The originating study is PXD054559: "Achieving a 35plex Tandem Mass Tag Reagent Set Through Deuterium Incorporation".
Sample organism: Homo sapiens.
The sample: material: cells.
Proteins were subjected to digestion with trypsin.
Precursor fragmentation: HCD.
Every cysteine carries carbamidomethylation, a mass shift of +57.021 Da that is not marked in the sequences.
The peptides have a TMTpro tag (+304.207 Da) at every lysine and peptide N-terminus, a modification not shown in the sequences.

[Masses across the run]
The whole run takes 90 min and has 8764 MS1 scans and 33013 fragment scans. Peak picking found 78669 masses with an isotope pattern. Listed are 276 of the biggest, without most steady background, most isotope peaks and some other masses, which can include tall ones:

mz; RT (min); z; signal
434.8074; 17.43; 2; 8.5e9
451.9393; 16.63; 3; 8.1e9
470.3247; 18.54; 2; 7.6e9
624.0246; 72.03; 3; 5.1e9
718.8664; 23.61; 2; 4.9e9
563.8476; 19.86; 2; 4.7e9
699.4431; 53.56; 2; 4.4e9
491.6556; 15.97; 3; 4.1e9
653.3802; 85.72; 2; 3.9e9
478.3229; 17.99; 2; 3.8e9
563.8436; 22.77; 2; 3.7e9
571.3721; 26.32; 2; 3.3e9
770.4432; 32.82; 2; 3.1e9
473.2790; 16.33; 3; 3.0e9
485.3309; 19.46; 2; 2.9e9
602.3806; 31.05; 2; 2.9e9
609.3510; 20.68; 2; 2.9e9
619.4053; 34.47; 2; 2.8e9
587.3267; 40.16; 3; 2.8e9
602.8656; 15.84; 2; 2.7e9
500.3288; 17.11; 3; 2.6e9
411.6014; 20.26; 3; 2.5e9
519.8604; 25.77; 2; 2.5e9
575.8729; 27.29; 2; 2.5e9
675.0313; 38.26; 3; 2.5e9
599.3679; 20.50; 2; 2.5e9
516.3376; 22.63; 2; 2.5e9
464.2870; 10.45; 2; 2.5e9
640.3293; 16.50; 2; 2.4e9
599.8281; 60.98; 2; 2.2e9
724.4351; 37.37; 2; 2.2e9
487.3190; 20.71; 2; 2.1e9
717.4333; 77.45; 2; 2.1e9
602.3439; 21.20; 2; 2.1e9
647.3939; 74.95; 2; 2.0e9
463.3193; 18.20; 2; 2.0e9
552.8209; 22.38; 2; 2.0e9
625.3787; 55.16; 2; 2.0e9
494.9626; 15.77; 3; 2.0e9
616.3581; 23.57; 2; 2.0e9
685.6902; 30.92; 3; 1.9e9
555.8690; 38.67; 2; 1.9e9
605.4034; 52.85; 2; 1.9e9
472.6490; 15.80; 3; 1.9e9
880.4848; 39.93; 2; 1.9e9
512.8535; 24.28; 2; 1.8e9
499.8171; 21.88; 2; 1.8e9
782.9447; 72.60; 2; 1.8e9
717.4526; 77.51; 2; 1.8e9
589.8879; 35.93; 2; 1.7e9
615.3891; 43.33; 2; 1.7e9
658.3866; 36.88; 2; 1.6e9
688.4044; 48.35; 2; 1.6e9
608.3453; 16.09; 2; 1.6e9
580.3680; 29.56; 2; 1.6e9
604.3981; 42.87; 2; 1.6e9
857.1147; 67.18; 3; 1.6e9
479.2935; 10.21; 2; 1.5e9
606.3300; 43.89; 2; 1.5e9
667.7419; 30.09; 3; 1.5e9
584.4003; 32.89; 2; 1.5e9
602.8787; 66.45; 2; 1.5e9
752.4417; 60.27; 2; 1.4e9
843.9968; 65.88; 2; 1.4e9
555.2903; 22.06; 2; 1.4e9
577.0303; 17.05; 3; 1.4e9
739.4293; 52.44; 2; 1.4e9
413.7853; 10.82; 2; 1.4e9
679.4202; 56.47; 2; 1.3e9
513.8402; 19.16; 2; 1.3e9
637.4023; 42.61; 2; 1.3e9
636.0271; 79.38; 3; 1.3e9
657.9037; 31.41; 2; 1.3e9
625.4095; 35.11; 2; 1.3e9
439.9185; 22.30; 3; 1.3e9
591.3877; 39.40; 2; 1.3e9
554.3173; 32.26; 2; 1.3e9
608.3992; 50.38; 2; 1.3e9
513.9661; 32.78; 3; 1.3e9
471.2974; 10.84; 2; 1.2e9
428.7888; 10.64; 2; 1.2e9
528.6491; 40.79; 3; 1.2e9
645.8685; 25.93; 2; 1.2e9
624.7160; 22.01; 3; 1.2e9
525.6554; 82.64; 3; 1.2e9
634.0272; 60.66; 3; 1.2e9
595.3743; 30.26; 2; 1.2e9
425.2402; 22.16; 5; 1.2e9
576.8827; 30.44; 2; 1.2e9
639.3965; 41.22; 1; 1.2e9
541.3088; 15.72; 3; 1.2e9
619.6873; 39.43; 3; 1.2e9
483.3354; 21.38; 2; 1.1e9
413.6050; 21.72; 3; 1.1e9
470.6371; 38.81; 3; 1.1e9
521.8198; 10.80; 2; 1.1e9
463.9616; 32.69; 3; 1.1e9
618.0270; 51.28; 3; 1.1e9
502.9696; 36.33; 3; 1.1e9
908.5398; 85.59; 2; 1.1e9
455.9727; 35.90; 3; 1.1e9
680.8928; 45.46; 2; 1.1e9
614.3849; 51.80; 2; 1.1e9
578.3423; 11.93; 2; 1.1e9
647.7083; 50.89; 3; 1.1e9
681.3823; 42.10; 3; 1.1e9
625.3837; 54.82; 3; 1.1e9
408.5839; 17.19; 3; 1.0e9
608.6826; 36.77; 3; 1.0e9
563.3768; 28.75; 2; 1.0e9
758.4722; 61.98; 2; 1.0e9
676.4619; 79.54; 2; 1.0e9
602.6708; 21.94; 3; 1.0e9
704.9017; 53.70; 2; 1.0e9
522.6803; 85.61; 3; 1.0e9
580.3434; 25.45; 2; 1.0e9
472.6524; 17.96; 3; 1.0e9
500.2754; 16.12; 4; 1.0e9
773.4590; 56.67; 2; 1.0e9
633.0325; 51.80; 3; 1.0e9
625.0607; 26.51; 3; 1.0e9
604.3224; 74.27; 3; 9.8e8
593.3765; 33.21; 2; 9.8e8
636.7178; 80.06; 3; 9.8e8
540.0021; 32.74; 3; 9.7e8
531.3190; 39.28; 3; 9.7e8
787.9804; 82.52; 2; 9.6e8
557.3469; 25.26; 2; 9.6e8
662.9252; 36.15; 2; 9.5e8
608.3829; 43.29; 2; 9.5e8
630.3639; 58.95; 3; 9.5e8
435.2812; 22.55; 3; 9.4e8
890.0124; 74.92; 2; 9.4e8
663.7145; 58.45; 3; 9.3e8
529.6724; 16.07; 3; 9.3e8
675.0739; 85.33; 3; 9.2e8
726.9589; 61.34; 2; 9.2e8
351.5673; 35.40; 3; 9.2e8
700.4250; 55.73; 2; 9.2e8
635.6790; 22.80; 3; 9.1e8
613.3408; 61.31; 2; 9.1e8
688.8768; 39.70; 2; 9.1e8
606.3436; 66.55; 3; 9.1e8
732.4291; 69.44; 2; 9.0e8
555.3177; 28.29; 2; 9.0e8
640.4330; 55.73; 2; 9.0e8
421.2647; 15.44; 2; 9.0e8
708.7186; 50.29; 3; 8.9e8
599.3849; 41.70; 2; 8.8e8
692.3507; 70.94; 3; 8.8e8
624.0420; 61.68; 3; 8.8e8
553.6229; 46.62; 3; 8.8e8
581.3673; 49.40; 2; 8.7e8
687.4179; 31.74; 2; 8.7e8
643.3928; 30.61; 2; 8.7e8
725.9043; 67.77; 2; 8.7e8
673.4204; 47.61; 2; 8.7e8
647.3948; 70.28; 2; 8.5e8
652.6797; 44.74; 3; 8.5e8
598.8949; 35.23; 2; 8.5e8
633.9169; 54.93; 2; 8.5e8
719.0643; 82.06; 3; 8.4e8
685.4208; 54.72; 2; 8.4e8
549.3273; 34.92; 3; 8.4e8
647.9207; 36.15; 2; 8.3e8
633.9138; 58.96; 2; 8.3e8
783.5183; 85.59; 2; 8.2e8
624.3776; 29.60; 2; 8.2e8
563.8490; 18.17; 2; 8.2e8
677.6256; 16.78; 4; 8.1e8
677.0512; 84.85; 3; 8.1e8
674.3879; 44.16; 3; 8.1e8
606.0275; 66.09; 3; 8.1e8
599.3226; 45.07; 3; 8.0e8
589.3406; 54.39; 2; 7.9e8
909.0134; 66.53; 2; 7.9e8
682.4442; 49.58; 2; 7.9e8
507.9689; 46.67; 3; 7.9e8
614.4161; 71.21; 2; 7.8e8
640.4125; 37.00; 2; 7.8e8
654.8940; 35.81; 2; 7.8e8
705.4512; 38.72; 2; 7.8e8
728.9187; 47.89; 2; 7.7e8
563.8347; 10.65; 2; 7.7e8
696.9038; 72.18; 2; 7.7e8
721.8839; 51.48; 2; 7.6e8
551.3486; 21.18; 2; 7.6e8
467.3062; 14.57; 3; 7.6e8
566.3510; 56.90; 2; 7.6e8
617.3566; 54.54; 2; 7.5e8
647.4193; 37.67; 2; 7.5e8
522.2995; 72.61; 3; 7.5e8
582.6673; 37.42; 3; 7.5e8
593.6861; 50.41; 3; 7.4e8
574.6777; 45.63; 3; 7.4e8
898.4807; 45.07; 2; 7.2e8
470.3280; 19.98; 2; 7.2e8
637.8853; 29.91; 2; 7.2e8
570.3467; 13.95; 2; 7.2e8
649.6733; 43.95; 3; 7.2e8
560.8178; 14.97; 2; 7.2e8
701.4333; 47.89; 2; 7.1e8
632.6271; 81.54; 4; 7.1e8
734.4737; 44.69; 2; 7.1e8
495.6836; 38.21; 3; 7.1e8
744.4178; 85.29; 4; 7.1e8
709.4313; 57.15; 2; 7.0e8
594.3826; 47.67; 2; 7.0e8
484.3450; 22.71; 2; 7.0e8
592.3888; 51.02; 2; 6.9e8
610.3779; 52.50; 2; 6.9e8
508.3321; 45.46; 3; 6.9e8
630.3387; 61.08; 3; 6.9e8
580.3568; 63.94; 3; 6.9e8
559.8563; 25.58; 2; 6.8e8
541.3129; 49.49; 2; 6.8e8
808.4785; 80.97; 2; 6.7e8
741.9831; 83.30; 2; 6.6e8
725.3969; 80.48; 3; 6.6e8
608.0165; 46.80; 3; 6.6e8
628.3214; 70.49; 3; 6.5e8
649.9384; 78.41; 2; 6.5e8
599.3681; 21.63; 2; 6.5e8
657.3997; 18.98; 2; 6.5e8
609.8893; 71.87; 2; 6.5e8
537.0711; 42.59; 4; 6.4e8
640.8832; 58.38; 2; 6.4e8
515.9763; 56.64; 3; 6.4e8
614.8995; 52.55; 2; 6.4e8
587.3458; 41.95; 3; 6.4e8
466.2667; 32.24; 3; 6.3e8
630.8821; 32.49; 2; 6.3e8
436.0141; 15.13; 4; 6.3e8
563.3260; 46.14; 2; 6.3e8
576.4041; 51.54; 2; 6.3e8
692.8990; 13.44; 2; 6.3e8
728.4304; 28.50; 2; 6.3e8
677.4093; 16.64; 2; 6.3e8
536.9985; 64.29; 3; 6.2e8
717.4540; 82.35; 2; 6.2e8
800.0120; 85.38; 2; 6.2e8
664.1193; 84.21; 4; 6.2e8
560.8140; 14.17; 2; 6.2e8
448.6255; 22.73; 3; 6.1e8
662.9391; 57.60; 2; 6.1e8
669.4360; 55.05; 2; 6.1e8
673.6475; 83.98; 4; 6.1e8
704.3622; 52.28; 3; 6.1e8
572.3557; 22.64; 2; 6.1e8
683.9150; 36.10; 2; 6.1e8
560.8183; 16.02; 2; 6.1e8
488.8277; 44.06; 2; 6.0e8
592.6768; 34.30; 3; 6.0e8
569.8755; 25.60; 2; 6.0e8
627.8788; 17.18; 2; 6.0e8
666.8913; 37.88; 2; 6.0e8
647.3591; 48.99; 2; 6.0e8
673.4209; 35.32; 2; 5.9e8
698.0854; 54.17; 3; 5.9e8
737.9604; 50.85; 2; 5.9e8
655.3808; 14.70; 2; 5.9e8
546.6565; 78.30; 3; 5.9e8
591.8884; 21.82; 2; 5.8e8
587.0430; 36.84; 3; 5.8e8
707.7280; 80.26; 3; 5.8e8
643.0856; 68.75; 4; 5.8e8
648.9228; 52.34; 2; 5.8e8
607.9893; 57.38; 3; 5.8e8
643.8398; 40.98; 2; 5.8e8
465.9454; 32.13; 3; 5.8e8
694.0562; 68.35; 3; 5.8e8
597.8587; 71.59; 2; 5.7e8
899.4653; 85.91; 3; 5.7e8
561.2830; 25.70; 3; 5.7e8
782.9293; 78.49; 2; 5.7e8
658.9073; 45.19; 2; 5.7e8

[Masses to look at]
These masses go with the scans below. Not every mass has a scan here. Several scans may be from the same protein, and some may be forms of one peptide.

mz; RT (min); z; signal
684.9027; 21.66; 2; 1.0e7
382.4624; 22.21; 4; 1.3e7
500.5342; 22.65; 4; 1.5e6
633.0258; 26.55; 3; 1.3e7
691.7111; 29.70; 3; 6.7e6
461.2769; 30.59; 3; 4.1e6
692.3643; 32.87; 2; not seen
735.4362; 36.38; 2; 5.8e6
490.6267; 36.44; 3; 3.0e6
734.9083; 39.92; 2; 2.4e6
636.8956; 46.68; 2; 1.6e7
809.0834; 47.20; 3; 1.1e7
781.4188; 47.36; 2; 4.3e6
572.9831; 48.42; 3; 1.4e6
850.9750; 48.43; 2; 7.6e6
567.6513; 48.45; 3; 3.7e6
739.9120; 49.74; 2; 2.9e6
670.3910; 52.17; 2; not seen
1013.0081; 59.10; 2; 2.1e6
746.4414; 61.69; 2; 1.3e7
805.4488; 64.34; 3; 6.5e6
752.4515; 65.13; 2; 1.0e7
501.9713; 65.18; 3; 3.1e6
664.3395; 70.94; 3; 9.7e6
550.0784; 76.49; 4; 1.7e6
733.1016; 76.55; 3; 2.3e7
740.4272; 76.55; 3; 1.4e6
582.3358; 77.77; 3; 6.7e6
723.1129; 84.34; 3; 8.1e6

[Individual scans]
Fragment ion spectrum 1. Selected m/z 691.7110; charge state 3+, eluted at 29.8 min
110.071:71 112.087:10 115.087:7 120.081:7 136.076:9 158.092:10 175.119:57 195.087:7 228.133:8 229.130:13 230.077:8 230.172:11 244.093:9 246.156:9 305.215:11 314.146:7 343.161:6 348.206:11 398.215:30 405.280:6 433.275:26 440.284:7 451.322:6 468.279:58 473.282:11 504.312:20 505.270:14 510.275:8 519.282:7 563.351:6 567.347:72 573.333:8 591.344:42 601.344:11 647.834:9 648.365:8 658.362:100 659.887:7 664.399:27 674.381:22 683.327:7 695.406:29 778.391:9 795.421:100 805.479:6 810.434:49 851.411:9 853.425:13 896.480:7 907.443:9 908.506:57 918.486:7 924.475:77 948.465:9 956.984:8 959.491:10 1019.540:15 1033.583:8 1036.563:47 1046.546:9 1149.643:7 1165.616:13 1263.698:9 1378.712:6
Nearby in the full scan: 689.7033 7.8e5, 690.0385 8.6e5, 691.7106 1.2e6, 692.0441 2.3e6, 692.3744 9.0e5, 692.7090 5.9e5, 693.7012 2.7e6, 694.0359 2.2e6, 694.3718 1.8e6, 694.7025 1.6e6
Proposed sequence: YVQDNIQLHGQQVAR 0.99
Protein: Methionine synthase reductase (MTRR, Q9UBK8)
Ion assignments: 175.119: y1 | 246.156: y2 | 473.282: y4 | 601.344: y5 | 658.362: y6 | 795.421: y7 | 398.215: y7^2 | 908.506: y8 | 1036.563: y9 | 1149.643: y10 | 1263.698: y11 | 1378.712: y12 | 468.279: b1 | 567.347: b2 | 695.406: b3 | 810.434: b4 | 924.475: b5 | 1165.616: b7 | 158.092: y1-NH3 | 229.130: y2-NH3 | 778.391: y7-NH3 | 510.275: y9-NH3^2 | 907.443: b5-NH3 | 1019.540: b6-H2O | 440.284: a1 | 896.480: a5 | 195.087: internal HG | 228.133: internal VQ | 230.077: internal DN | 244.093: internal QD | 314.146: internal GQQ | 343.161: internal VQD | 110.071: imm(H) | 112.087: imm(R-NH3) | 136.076: imm(Y) | 305.215: tag ion

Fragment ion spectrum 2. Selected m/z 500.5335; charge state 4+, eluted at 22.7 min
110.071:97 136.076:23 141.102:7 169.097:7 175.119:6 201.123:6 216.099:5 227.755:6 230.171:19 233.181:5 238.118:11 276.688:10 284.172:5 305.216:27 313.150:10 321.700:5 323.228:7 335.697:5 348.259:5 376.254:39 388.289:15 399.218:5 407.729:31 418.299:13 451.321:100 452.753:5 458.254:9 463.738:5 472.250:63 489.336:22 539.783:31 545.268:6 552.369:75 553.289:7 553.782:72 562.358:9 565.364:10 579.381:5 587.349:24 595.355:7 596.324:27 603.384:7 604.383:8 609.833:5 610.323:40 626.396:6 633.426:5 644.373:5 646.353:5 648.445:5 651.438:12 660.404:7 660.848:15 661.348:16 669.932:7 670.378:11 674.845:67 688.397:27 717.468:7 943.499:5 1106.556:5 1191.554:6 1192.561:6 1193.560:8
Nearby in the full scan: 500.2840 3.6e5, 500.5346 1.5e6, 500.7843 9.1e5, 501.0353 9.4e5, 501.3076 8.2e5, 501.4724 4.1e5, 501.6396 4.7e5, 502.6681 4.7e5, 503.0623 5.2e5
Proposed sequence: TRHDEYLEVTK 0.99
Protein: Microtubule-associated protein 1A (MAP1A, P78559)
Ion assignments: 451.321: y1 | 552.369: y2 | 276.688: y2^2 | 651.438: y3 | 407.729: b4^2 | 943.499: b5 | 472.250: b5^2 | 1106.556: b6 | 553.782: b6^2 | 610.323: b7^2 | 674.845: b8^2 | 633.426: y3-H2O | 399.218: b4-NH3^2 | 463.738: b5-NH3^2 | 545.268: b6-NH3^2 | 201.123: internal VT | 110.071: imm(H) | 136.076: imm(Y) | 305.216: tag ion

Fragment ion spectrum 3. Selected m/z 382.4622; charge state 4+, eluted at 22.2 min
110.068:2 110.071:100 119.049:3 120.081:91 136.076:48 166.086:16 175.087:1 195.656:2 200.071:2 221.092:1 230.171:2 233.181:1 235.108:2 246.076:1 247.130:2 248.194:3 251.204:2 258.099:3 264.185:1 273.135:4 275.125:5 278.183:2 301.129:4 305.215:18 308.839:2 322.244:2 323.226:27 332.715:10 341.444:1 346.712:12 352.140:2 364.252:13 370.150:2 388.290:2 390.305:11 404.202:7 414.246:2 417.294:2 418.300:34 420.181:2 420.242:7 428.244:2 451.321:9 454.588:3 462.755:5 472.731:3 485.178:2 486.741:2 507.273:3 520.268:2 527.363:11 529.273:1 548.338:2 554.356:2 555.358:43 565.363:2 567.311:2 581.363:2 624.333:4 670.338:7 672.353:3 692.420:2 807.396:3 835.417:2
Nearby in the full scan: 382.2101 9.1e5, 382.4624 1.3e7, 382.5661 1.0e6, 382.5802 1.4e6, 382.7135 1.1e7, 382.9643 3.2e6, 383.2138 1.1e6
Proposed sequence: unidentified

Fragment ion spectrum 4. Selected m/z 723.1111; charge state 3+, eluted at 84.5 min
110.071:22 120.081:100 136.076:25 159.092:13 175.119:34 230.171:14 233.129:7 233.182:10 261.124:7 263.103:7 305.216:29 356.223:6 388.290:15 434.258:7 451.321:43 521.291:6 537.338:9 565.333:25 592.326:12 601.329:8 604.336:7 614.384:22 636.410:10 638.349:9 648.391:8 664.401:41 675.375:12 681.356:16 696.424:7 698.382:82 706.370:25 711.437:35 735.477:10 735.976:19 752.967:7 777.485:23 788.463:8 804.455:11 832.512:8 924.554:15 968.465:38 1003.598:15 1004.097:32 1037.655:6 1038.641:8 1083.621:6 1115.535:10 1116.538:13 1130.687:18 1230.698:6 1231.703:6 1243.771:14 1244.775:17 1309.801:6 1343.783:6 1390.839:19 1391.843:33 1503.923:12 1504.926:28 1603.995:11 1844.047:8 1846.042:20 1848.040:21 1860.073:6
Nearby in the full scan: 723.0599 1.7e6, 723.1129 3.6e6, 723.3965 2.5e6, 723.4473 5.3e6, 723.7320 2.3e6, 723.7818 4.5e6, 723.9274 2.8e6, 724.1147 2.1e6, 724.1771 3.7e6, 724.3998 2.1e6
Proposed sequence: PYVIFIKPPSIER 0.99
Protein: MAGUK p55 subfamily member 7 (MPP7, Q5T2T1)
Ion assignments: 175.119: y1 | 601.329: y5 | 698.382: y6 | 1130.687: y7 | 1243.771: y8 | 1390.839: y9 | 1503.923: y10 | 565.333: b2 | 664.401: b3 | 777.485: b4 | 924.554: b5 | 735.477: b7^2 | 681.356: y6-NH3 | 537.338: a2 | 636.410: a3 | 120.081: imm(F) | 136.076: imm(Y) | 305.216: tag ion | 1244.775: y8 13C

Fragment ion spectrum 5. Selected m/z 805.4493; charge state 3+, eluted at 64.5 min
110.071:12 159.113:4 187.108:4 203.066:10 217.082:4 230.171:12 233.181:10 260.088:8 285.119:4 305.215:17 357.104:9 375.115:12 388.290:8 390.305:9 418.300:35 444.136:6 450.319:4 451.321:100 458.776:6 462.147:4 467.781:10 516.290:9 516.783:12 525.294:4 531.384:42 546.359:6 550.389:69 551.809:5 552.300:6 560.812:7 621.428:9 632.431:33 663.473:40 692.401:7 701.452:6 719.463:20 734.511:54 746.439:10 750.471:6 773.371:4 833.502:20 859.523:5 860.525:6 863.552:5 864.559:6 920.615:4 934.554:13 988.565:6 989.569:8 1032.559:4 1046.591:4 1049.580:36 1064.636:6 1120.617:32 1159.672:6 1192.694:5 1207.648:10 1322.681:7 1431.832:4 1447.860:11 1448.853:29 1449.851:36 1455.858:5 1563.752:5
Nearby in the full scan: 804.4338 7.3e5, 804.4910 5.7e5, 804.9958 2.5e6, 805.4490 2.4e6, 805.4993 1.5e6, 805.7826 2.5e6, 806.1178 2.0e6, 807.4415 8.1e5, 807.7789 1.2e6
Proposed sequence: LITSNTDASDGDSVALVK 0.99
Protein: Golgin subfamily B member 1 (GOLGB1, Q14789)
Ion assignments: 451.321: y1 | 550.389: y2 | 663.473: y3 | 734.511: y4 | 920.615: y6 | 418.300: b1 | 531.384: b2 | 632.431: b3 | 719.463: b4 | 833.502: b5 | 934.554: b6 | 1049.580: b7 | 1120.617: b8 | 1207.648: b9 | 1322.681: b10 | 701.452: b4-H2O | 1032.559: b7-NH3 | 1563.752: b13-H2O | 390.305: a1 | 159.113: internal SV-CO | 187.108: internal SV | 203.066: internal SD | 217.082: internal TD | 260.088: internal SDG | 375.115: internal SDGD | 305.215: tag ion
Apparently also in the isolation window: LQAEIEGLK (2+, m/z 805.00): 546.359: b2 | 621.428: y3 | 746.439: b4 | 750.471: y4 | 859.523: b5 | 863.552: y5 | 988.565: b6

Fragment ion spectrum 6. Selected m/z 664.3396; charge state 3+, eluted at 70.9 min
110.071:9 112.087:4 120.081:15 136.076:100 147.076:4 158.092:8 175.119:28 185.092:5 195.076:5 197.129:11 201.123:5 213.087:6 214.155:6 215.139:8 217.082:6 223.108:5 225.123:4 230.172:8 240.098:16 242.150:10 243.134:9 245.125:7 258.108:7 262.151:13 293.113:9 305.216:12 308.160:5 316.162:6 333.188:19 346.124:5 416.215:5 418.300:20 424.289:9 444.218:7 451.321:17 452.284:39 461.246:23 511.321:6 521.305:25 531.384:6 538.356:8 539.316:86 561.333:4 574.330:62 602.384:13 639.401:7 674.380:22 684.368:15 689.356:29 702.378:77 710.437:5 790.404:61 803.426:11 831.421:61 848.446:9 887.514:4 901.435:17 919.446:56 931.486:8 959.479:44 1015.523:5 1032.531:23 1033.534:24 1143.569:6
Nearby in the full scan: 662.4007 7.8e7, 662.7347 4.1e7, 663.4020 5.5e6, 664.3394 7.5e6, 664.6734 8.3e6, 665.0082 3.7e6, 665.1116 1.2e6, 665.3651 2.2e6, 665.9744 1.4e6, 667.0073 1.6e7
Proposed sequence: FSYEQLETDLQASR 0.99
Protein: Golgin subfamily B member 1 (GOLGB1, Q14789)
Ion assignments: 175.119: y1 | 262.151: y2 | 333.188: y3 | 461.246: y4 | 574.330: y5 | 689.356: y6 | 790.404: y7 | 919.446: y8 | 1032.531: y9 | 452.284: b1 | 539.316: b2 | 702.378: b3 | 831.421: b4 | 959.479: b5 | 158.092: y1-NH3 | 245.125: y2-NH3 | 316.162: y3-NH3 | 444.218: y4-NH3 | 901.435: y8-H2O | 1143.569: y10-NH3 | 521.305: b2-H2O | 684.368: b3-H2O | 424.289: a1 | 511.321: a2 | 674.380: a3 | 803.426: a4 | 931.486: a5 | 214.155: internal QL-CO | 215.139: internal LE-CO | 217.082: internal TD | 225.123: internal LE-H2O | 240.098: internal EQ-H2O | 242.150: internal QL | 243.134: internal LE | 258.108: internal EQ | 293.113: internal YE | 346.124: internal ETD | 112.087: imm(R-NH3) | 120.081: imm(F) | 136.076: imm(Y) | 305.216: tag ion | 1033.534: y9 13C

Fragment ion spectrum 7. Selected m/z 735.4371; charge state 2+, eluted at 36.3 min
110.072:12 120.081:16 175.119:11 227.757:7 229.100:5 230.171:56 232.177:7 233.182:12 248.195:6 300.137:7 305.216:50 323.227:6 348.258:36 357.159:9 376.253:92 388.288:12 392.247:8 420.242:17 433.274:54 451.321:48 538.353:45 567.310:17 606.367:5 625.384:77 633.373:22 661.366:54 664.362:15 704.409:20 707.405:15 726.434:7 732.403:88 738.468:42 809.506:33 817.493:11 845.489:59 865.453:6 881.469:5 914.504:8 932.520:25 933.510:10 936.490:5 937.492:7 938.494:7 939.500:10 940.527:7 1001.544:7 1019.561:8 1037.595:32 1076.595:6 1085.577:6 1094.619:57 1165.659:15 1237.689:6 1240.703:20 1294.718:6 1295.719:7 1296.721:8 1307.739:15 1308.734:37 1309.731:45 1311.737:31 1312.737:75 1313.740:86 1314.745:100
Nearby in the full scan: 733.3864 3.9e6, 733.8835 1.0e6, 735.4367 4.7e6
Proposed sequence: AGPMALSSK 0.99
Protein: Microtubule-associated protein 1A (MAP1A, P78559)
Ion assignments: 451.321: y1 | 538.353: y2 | 625.384: y3 | 738.468: y4 | 809.506: y5 | 1037.595: y7 | 1094.619: y8 | 376.253: b1 | 433.274: b2 | 661.366: b4 | 732.403: b5 | 845.489: b6 | 932.520: b7 | 1019.561: b8 | 914.504: b7-H2O | 1001.544: b8-H2O | 348.258: a1 | 633.373: a4 | 704.409: a5 | 817.493: a6 | 726.434: prec-H2O^2 | 229.100: internal PM | 300.137: internal PMA | 357.159: internal GPMA | 305.216: tag ion

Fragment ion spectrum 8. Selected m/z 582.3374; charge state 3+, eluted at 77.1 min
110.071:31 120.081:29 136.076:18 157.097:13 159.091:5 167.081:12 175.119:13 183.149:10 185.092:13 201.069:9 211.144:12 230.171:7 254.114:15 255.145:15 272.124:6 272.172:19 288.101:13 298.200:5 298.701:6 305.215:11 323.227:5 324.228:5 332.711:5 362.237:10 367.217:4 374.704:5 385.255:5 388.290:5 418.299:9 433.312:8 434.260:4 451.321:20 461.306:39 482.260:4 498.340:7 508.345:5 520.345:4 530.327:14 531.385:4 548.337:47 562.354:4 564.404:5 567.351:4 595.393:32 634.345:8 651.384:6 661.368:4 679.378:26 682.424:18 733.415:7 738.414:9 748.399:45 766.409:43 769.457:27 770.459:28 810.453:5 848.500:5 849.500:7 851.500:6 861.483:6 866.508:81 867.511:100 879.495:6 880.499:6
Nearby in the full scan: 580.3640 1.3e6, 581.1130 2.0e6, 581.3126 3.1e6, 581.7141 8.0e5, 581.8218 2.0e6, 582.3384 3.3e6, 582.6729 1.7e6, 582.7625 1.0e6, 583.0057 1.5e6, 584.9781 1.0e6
Proposed sequence: GVSMSLPSSPLLPR 0.99
Protein: Protein TANC1 (TANC1, Q9C0D5)
Ion assignments: 175.119: y1 | 272.172: y2 | 385.255: y3 | 498.340: y4 | 595.393: y5 | 298.200: y5^2 | 682.424: y6 | 769.457: y7 | 866.508: y8 | 362.237: b1 | 461.306: b2 | 548.337: b3 | 679.378: b4 | 766.409: b5 | 879.495: b6 | 255.145: y2-NH3 | 332.711: y6-H2O^2 | 848.500: y8-H2O | 634.345: y12-NH3^2 | 530.327: b3-H2O | 661.368: b4-H2O | 748.399: b5-H2O | 861.483: b6-H2O | 433.312: a2 | 520.345: a3 | 651.384: a4 | 738.414: a5 | 851.500: a6 | 157.097: internal PS-CO | 167.081: internal PS-H2O | 183.149: internal LP-CO | 185.092: internal PS | 211.144: internal LP | 254.114: internal PSS-H2O | 272.124: internal PSS | 324.228: internal PLL | 482.260: internal PSSPL | 305.215: tag ion | 770.459: y7 13C | 880.499: b6 13C

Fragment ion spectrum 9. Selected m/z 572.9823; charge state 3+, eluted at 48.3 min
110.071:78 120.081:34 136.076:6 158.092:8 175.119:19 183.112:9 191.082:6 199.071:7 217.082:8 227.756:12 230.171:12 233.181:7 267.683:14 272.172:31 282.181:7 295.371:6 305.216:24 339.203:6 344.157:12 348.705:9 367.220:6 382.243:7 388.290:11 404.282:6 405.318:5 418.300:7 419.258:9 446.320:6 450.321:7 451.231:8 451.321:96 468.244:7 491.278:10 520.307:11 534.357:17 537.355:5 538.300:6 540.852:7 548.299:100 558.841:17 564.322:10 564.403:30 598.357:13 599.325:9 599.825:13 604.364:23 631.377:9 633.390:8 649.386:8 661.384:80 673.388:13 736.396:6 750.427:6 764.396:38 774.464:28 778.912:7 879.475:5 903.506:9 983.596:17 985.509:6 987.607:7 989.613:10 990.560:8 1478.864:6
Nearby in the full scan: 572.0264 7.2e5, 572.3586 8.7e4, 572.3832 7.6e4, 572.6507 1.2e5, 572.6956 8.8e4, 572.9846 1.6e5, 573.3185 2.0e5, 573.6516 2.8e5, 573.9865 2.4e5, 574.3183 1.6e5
Proposed sequence: NELLESEM[Oxidation]K 0.99
Protein: Golgin subfamily B member 1 (GOLGB1, Q14789)
Ion assignments: 451.321: y1 | 598.357: y2 | 419.258: b1 | 548.299: b2 | 661.384: b3 | 774.464: b4 | 903.506: b5 | 534.357: y2-CH4SO | 750.427: y4-CH4SO | 879.475: y5-CH4SO | 520.307: a2 | 633.390: a3 | 305.216: tag ion

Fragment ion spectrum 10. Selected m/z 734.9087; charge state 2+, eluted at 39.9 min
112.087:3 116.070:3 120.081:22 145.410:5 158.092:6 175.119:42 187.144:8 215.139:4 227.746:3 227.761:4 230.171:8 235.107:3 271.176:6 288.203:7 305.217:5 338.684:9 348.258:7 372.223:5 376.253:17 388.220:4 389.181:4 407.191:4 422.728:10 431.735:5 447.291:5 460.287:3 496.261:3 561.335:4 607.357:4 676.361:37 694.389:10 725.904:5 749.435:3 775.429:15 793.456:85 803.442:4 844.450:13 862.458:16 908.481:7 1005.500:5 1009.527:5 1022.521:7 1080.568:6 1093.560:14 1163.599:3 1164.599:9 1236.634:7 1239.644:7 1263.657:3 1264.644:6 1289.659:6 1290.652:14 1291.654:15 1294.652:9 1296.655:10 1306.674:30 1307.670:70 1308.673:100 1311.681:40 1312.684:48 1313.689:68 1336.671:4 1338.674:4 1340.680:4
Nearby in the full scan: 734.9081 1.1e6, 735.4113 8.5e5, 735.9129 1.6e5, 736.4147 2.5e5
Proposed sequence: AANDVSFATIR 0.99
Protein: Signal transducer and activator of transcription 1-alpha/beta (STAT1, P42224)
Ion assignments: 175.119: y1 | 288.203: y2 | 460.287: y4 | 607.357: y5 | 694.389: y6 | 793.456: y7 | 908.481: y8 | 1022.521: y9 | 1093.560: y10 | 376.253: b1 | 447.291: b2 | 561.335: b3 | 676.361: b4 | 775.429: b5 | 862.458: b6 | 1009.527: b7 | 1080.568: b8 | 158.092: y1-NH3 | 271.176: y2-NH3 | 372.223: y3-NH3 | 1005.500: y9-NH3 | 844.450: b6-H2O | 1163.599: b9-H2O | 1164.599: b9-NH3 | 348.258: a1 | 725.904: prec-H2O^2 | 187.144: internal TI-CO | 215.139: internal TI | 235.107: internal SF | 407.191: internal SFAT | 112.087: imm(R-NH3) | 120.081: imm(F) | 305.217: tag ion

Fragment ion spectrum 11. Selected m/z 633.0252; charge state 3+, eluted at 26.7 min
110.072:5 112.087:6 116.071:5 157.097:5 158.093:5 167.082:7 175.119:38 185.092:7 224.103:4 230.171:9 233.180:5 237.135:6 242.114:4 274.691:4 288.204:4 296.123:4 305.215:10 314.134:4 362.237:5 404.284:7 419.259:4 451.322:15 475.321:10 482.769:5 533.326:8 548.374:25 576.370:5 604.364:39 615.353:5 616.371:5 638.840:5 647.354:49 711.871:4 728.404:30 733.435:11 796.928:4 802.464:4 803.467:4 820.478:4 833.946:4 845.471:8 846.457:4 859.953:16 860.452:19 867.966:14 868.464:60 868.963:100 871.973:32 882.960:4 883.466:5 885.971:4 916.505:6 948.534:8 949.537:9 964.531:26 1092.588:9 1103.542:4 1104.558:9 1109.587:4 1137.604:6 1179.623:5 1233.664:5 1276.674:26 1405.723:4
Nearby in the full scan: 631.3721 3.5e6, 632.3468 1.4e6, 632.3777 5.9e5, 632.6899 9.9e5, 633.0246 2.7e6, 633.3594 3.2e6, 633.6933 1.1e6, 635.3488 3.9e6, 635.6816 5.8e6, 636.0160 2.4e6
Proposed sequence: GLEPSGAPRPNLTQR 0.99
Protein: Protein FAM83H (FAM83H, Q6ZRV2)
Ion assignments: 175.119: y1 | 728.404: y6 | 647.354: y12^2 | 711.871: y13^2 | 362.237: b1 | 475.321: b2 | 604.364: b3 | 845.471: b6 | 916.505: b7 | 158.093: y1-NH3 | 964.531: y8-NH3 | 482.769: y8-NH3^2 | 1092.588: y10-NH3 | 1179.623: y11-NH3 | 1276.674: y12-NH3 | 638.840: y12-NH3^2 | 1405.723: y13-NH3 | 576.370: a3 | 224.103: internal PSG-H2O | 242.114: internal PSG | 296.123: internal EPS-H2O | 314.134: internal EPS | 112.087: imm(R-NH3) | 305.215: tag ion

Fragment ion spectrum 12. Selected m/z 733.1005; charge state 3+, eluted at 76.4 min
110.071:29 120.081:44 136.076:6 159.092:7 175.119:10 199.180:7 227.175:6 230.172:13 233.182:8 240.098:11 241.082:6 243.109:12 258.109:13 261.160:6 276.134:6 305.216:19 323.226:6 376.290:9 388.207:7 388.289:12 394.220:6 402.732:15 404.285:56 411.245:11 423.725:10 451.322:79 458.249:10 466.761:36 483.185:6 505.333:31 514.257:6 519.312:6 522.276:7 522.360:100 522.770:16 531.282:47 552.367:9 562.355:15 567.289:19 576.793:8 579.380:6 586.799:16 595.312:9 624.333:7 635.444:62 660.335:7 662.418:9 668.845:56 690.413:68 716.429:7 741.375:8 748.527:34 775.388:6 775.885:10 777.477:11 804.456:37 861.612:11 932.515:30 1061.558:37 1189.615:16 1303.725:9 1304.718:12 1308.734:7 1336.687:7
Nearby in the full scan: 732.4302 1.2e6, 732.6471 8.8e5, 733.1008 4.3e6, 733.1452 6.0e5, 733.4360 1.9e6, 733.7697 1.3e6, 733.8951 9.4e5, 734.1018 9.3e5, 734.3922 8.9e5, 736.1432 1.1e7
Proposed sequence: VTGQNQEQFLLLAK 0.99
Protein: COP9 signalosome complex subunit 7a (COPS7A, Q9UBW8)
Ion assignments: 451.322: y1 | 522.360: y2 | 635.444: y3 | 748.527: y4 | 861.612: y5 | 404.285: b1 | 505.333: b2 | 562.355: b3 | 690.413: b4 | 804.456: b5 | 932.515: b6 | 1061.558: b7 | 1189.615: b8 | 1336.687: b9 | 376.290: a1 | 662.418: a4 | 199.180: internal LL-CO | 227.175: internal LL | 240.098: internal QE-H2O | 243.109: internal QN | 258.109: internal QE | 261.160: internal FL | 276.134: internal QF | 120.081: imm(F) | 305.216: tag ion

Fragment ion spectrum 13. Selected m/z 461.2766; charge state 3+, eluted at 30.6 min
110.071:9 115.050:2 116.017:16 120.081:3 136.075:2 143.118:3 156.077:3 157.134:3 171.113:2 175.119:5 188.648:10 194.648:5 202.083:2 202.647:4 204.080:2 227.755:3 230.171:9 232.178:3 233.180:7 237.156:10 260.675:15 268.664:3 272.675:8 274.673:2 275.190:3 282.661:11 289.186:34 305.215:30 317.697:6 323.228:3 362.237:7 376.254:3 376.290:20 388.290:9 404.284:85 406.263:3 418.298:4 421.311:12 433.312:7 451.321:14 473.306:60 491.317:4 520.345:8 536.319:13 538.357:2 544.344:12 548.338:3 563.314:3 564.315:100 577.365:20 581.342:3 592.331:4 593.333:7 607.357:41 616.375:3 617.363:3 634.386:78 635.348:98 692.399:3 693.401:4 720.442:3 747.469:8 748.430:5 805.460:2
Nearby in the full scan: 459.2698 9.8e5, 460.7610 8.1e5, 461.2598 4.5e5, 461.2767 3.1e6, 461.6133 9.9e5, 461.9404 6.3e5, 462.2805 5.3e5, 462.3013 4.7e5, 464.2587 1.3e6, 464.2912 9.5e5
Proposed sequence: unassigned

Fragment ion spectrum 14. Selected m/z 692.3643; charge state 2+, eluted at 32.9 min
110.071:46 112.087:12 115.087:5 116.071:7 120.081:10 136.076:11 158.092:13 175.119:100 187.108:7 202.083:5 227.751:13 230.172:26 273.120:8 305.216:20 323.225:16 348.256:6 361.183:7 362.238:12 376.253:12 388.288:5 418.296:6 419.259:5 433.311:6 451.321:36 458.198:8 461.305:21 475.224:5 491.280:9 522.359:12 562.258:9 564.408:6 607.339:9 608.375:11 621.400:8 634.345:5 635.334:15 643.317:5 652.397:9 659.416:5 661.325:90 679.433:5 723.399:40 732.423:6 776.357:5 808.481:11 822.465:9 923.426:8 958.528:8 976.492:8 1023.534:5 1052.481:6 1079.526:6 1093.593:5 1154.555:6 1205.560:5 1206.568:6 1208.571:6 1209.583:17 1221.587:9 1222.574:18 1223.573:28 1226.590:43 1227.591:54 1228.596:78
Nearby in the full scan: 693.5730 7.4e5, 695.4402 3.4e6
Proposed sequence: GVFDVSNADR 0.99
Protein: Creatine kinase B-type (CKB, P12277)
Ion assignments: 175.119: y1 | 361.183: y3 | 475.224: y4 | 562.258: y5 | 661.325: y6 | 776.357: y7 | 923.426: y8 | 362.238: b1 | 461.305: b2 | 608.375: b3 | 723.399: b4 | 822.465: b5 | 1023.534: b7 | 1209.583: b9 | 158.092: y1-NH3 | 273.120: y2-NH3 | 458.198: y4-NH3 | 643.317: y6-H2O | 433.311: a2 | 112.087: imm(R-NH3) | 120.081: imm(F) | 305.216: tag ion

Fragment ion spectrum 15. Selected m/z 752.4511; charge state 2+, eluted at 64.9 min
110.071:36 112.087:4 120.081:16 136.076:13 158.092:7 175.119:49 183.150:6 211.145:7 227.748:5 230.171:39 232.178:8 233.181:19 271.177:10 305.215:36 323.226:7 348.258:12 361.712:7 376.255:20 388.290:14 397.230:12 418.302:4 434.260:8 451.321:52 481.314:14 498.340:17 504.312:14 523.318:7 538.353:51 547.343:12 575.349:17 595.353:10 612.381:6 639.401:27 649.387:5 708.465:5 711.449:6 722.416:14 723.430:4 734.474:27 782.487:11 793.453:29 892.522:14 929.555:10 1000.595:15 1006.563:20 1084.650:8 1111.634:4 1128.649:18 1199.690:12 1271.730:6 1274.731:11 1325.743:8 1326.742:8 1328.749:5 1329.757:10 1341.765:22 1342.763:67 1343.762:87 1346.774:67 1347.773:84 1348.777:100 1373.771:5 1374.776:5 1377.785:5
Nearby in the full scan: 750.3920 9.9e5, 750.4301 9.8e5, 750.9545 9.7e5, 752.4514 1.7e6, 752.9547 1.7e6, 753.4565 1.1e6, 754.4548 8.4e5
Proposed sequence: AQAFAVNPLLR 0.99
Protein: Ran GTPase-activating protein 1 (RANGAP1, P46060)
Ion assignments: 175.119: y1 | 498.340: y4 | 612.381: y5 | 711.449: y6 | 782.487: y7 | 929.555: y8 | 1000.595: y9 | 1128.649: y10 | 376.255: b1 | 504.312: b2 | 575.349: b3 | 722.416: b4 | 793.453: b5 | 892.522: b6 | 1006.563: b7 | 158.092: y1-NH3 | 271.177: y2-NH3 | 481.314: y4-NH3 | 595.353: y5-NH3 | 1111.634: y10-NH3 | 348.258: a1 | 112.087: imm(R-NH3) | 120.081: imm(F) | 305.215: tag ion

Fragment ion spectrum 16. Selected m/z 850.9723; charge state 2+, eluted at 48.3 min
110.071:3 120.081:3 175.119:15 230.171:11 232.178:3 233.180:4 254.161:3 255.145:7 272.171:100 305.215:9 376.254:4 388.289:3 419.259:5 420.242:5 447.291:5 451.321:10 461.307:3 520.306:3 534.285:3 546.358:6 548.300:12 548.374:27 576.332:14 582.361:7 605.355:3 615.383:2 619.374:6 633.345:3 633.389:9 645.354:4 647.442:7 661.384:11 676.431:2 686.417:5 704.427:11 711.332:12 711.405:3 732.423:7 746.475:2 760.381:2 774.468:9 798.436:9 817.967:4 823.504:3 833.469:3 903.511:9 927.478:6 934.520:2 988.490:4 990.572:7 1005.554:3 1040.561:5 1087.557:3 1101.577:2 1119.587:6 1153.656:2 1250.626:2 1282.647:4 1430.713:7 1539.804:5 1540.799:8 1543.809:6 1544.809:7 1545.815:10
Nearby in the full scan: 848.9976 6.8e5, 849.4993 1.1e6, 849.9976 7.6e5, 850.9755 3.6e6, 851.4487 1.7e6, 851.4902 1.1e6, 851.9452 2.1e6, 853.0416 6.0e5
Relative to scan 9, the neutral mass is about 16.00 Da lighter. Shared peaks include scan 9's b1, b2, b3, b4, b5 and y1. Moved by the same mass: that scan's y2 to 582.361.
Proposed sequence: NELLESEMK 0.99
Protein: Golgin subfamily B member 1 (GOLGB1, Q14789)
Ion assignments: 451.321: y1 | 582.361: y2 | 711.405: y3 | 798.436: y4 | 927.478: y5 | 1040.561: y6 | 1153.656: y7 | 419.259: b1 | 548.300: b2 | 661.384: b3 | 774.468: b4 | 903.511: b5 | 1119.587: b7 | 1250.626: b8 | 1101.577: b7-H2O | 520.306: a2 | 633.389: a3 | 746.475: a4 | 305.215: tag ion

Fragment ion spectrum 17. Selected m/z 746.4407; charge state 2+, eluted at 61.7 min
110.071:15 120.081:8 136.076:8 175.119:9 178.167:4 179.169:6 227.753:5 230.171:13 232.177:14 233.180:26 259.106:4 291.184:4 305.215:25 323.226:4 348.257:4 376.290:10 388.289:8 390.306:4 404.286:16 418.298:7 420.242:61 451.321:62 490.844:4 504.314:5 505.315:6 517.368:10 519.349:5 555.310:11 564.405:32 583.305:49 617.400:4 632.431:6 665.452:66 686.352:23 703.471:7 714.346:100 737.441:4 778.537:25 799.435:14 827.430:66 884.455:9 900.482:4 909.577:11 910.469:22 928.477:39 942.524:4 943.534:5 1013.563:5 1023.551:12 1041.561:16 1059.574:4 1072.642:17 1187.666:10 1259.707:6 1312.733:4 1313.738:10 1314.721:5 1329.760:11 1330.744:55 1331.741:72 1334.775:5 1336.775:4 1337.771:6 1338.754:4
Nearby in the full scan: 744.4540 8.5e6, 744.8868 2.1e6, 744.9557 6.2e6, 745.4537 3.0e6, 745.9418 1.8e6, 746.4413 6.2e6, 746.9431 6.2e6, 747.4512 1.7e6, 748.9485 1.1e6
Proposed sequence: DYMITLK 0.99
Protein: Kit ligand (KITLG, P21583)
Ion assignments: 451.321: y1 | 564.405: y2 | 665.452: y3 | 778.537: y4 | 909.577: y5 | 1072.642: y6 | 420.242: b1 | 583.305: b2 | 714.346: b3 | 827.430: b4 | 928.477: b5 | 1041.561: b6 | 910.469: b5-H2O | 1023.551: b6-H2O | 555.310: a2 | 686.352: a3 | 799.435: a4 | 900.482: a5 | 1013.563: a6 | 737.441: prec-H2O^2 | 136.076: imm(Y) | 305.215: tag ion

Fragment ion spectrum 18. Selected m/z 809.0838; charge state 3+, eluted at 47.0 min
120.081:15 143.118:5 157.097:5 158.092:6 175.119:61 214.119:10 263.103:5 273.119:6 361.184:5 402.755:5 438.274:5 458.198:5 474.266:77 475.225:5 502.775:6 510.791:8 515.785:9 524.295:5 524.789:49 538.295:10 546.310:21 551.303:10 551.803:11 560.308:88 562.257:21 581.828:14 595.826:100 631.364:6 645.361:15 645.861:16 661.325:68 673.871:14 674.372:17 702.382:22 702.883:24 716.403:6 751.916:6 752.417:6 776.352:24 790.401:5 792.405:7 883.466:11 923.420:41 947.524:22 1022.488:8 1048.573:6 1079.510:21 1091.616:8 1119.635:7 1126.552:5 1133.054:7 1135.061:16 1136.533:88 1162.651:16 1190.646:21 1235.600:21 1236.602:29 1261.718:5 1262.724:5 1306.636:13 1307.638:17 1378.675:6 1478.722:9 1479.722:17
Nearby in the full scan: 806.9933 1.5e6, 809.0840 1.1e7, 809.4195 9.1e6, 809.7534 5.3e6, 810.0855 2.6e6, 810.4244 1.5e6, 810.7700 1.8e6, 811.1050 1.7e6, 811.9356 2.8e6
Against scan 14, this peptide measures about 1041.52 Da heavier. The peaks in common include that scan's y1, y3, y4, y5, y6, y7 and y8.
Proposed sequence: RGTGGVDTAAVGGVFDVSNADR 0.99
Protein: Creatine kinase B-type (CKB, P12277)
Ion assignments: 175.119: y1 | 361.184: y3 | 475.225: y4 | 562.257: y5 | 661.325: y6 | 776.352: y7 | 923.420: y8 | 1022.488: y9 | 1079.510: y10 | 1136.533: y11 | 1235.600: y12 | 1306.636: y13 | 1478.722: y15 | 947.524: b7 | 474.266: b7^2 | 1048.573: b8 | 524.789: b8^2 | 560.308: b9^2 | 1190.646: b10 | 595.826: b10^2 | 645.361: b11^2 | 673.871: b12^2 | 702.382: b13^2 | 751.916: b14^2 | 158.092: y1-NH3 | 273.119: y2-NH3 | 458.198: y4-NH3 | 716.403: b5-NH3 | 515.785: b8-H2O^2 | 551.303: b9-H2O^2 | 1162.651: a10 | 157.097: internal GV | 214.119: internal GGV | 263.103: internal FD | 120.081: imm(F) | 551.803: b9-H2O^2 13C | 645.861: b11^2 13C | 674.372: b12^2 13C | 702.883: b13^2 13C | 752.417: b14^2 13C | 1236.602: y12 13C | 1307.638: y13 13C

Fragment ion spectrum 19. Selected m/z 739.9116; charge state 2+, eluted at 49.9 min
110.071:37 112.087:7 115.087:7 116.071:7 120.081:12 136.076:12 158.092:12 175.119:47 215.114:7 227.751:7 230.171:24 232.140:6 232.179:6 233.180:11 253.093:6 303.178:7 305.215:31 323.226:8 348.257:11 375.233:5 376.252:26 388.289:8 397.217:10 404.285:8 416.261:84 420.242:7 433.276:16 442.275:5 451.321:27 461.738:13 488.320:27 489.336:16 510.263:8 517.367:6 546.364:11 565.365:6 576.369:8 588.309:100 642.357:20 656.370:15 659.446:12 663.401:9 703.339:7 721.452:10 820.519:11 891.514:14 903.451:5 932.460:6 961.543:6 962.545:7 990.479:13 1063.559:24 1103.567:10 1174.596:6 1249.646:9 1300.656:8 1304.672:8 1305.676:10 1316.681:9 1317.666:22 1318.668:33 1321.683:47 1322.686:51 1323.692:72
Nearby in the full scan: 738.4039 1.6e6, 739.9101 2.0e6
Proposed sequence: ALSSLDGDLAGR 0.99
Protein: Creatine kinase B-type (CKB, P12277)
Ion assignments: 175.119: y1 | 232.140: y2 | 303.178: y3 | 416.261: y4 | 588.309: y6 | 703.339: y7 | 903.451: y9 | 990.479: y10 | 1103.567: y11 | 376.252: b1 | 489.336: b2 | 576.369: b3 | 663.401: b4 | 891.514: b6 | 1063.559: b8 | 158.092: y1-NH3 | 215.114: y2-NH3 | 348.257: a1 | 112.087: imm(R-NH3) | 305.215: tag ion

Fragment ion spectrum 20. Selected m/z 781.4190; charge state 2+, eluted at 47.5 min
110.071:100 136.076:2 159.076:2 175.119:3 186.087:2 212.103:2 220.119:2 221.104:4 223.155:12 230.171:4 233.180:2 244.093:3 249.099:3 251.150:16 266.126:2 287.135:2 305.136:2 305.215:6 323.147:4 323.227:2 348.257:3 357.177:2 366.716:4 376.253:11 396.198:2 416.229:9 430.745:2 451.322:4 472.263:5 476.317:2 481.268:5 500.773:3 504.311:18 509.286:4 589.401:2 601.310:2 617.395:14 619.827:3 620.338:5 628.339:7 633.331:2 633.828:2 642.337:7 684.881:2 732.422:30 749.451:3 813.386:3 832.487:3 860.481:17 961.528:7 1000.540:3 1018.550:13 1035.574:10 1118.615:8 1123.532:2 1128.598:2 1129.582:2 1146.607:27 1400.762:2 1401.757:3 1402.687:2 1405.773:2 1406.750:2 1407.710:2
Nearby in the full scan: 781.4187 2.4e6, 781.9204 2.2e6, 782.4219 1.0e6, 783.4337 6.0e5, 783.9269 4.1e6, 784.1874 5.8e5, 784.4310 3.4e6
Proposed sequence: AQLDQTGQHLF 0.99
Protein: Transducin beta-like protein 3 (TBL3, Q12788)
Ion assignments: 416.229: y3 | 601.310: y5 | 376.253: b1 | 504.311: b2 | 617.395: b3 | 732.422: b4 | 860.481: b5 | 961.528: b6 | 1018.550: b7 | 1146.607: b8 | 642.337: b9^2 | 813.386: y7-NH3 | 1000.540: b7-H2O | 1128.598: b8-H2O | 1129.582: b8-NH3 | 633.331: b9-H2O^2 | 633.828: b9-NH3^2 | 348.257: a1 | 476.317: a2 | 589.401: a3 | 832.487: a5 | 1118.615: a8 | 159.076: internal TG | 186.087: internal GQ | 223.155: internal HL-CO | 244.093: internal DQ | 251.150: internal HL | 266.126: internal QH | 287.135: internal QTG | 323.147: internal GQH | 357.177: internal QLD | 110.071: imm(H) | 305.215: tag ion

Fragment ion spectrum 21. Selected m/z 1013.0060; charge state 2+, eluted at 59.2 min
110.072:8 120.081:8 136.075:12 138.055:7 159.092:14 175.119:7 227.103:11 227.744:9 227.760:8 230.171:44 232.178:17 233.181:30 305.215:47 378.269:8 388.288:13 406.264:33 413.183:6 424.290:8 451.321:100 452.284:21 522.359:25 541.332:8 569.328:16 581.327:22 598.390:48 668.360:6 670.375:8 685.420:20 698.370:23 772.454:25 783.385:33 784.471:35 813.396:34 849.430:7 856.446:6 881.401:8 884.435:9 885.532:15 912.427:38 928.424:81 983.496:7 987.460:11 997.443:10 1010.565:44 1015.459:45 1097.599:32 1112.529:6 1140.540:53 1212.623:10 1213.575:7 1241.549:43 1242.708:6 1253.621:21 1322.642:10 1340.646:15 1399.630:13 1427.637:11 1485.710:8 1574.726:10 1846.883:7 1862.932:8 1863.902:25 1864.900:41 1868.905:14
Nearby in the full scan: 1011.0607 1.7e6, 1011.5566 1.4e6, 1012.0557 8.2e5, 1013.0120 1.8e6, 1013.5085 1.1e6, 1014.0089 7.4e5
Proposed sequence: TYEDDSPEWFK 0.99
Protein: Coagulation factor V (F5, P12259)
Ion assignments: 451.321: y1 | 598.390: y2 | 784.471: y3 | 1010.565: y5 | 1097.599: y6 | 1212.623: y7 | 406.264: b1 | 569.328: b2 | 698.370: b3 | 813.396: b4 | 928.424: b5 | 1015.459: b6 | 1241.549: b8 | 1427.637: b9 | 997.443: b6-H2O | 378.269: a1 | 541.332: a2 | 670.375: a3 | 987.460: a6 | 1399.630: a9 | 227.103: internal PE | 413.183: internal PEW | 120.081: imm(F) | 136.075: imm(Y) | 159.092: imm(W) | 305.215: tag ion

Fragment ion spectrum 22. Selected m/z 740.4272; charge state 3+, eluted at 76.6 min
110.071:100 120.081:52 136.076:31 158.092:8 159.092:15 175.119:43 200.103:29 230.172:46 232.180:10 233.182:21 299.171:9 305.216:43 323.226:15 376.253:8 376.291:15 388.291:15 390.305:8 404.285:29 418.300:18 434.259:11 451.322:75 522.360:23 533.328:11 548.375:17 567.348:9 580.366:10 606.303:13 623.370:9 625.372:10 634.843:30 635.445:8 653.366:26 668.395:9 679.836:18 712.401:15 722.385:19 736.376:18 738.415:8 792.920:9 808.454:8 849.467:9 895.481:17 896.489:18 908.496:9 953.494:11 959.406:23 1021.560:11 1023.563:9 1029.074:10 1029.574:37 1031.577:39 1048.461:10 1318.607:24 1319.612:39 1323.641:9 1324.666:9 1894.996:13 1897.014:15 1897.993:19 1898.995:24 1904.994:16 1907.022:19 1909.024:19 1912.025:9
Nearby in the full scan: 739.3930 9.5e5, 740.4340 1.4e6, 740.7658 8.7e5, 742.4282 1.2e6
Proposed sequence: VTGQNQEQFLLLAK with a sodium ion in place of a proton (+21.982 Da); the site is not settled 0.40
Protein: COP9 signalosome complex subunit 7a (COPS7A, Q9UBW8), if the peptide is right
Ion assignments: 451.322: y1 | 522.360: y2 | 635.445: y3 | 908.496: y13^2 | 404.285: b1 | 849.467: y12-NH3^2 | 376.291: a1 | 120.081: imm(F) | 305.216: tag ion

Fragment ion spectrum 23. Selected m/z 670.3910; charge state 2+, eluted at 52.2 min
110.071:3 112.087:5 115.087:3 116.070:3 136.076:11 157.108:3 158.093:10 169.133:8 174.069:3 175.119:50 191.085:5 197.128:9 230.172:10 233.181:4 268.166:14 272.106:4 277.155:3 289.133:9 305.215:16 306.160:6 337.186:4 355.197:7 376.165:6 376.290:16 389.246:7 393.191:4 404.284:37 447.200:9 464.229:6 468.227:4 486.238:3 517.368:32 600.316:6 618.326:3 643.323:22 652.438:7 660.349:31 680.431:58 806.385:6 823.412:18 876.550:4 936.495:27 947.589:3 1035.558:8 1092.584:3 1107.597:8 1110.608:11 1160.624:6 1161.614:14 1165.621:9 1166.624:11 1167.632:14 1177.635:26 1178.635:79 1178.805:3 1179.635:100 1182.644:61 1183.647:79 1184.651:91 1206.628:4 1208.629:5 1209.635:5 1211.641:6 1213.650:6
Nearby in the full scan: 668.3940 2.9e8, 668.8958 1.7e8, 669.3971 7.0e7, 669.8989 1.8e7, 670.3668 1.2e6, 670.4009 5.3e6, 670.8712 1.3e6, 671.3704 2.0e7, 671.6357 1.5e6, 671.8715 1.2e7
Proposed sequence: VLYPVASMR 0.99
Protein: Phosphatidylinositol-3,5-bisphosphate 3-phosphatase MTMR2 (MTMR2, Q13614) (or a close relative)
Ion assignments: 175.119: y1 | 306.160: y2 | 393.191: y3 | 464.229: y4 | 660.349: y6 | 823.412: y7 | 936.495: y8 | 404.284: b1 | 517.368: b2 | 680.431: b3 | 876.550: b5 | 947.589: b6 | 157.108: y1-H2O | 158.093: y1-NH3 | 289.133: y2-NH3 | 376.165: y3-NH3 | 447.200: y4-NH3 | 643.323: y6-NH3 | 806.385: y7-NH3 | 376.290: a1 | 652.438: a3 | 268.166: internal PVA | 355.197: internal PVAS | 486.238: internal PVASM | 112.087: imm(R-NH3) | 136.076: imm(Y) | 305.215: tag ion

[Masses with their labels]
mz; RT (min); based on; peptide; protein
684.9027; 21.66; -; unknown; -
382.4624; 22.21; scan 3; unknown; -
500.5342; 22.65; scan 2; TRHDEYLEVTK; MAP1A
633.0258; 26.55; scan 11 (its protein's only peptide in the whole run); GLEPSGAPRPNLTQR; FAM83H (rests on one peptide)
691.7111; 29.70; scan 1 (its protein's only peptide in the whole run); YVQDNIQLHGQQVAR; MTRR (rests on one peptide)
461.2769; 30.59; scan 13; unknown; -
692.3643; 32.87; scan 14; GVFDVSNADR; CKB
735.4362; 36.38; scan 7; AGPMALSSK; MAP1A
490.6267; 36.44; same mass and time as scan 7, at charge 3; AGPMALSSK; MAP1A
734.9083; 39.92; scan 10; AANDVSFATIR; STAT1
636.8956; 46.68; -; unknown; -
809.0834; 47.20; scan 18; RGTGGVDTAAVGGVFDVSNADR; CKB
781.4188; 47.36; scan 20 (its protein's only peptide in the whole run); AQLDQTGQHLF; TBL3 (rests on one peptide)
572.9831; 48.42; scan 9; NELLESEM[Oxidation]K; GOLGB1
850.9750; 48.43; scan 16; NELLESEMK; GOLGB1
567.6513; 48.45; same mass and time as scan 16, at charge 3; NELLESEMK; GOLGB1
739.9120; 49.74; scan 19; ALSSLDGDLAGR; CKB
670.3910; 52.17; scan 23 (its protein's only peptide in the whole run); VLYPVASMR; MTMR2 (or a close relative) (rests on one peptide)
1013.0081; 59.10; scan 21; TYEDDSPEWFK; F5
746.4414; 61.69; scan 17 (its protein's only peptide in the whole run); DYMITLK; KITLG (rests on one peptide)
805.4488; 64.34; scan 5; LITSNTDASDGDSVALVK; GOLGB1
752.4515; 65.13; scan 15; AQAFAVNPLLR; RANGAP1
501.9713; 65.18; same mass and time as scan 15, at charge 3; AQAFAVNPLLR; RANGAP1
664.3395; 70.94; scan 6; FSYEQLETDLQASR; GOLGB1
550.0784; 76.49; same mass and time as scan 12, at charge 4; VTGQNQEQFLLLAK; COPS7A
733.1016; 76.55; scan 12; VTGQNQEQFLLLAK; COPS7A
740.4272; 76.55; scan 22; VTGQNQEQFLLLAK with a sodium ion in place of a proton (+21.982 Da); the site is not settled (only a guess); COPS7A, if the peptide is right
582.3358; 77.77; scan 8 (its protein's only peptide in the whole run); GVSMSLPSSPLLPR; TANC1 (rests on one peptide)
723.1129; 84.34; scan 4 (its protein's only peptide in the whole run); PYVIFIKPPSIER; MPP7 (rests on one peptide)

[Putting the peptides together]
- Scans 2 and 7: 2 peptides of Microtubule-associated protein 1A (MAP1A, P78559). These scans cover residues 2212-2222 and 2676-2684 of its 2803 residues.
- Scans 5, 6, 9 and 16: 3 peptides of Golgin subfamily B member 1 (GOLGB1, Q14789). These scans cover residues 1125-1142, 1951-1959 and 2354-2367 of its 3259 residues.
- Scans 14, 18 and 19: 3 peptides of Creatine kinase B-type (CKB, P12277). These scans cover residues 161-172 and 320-341 of its 381 residues.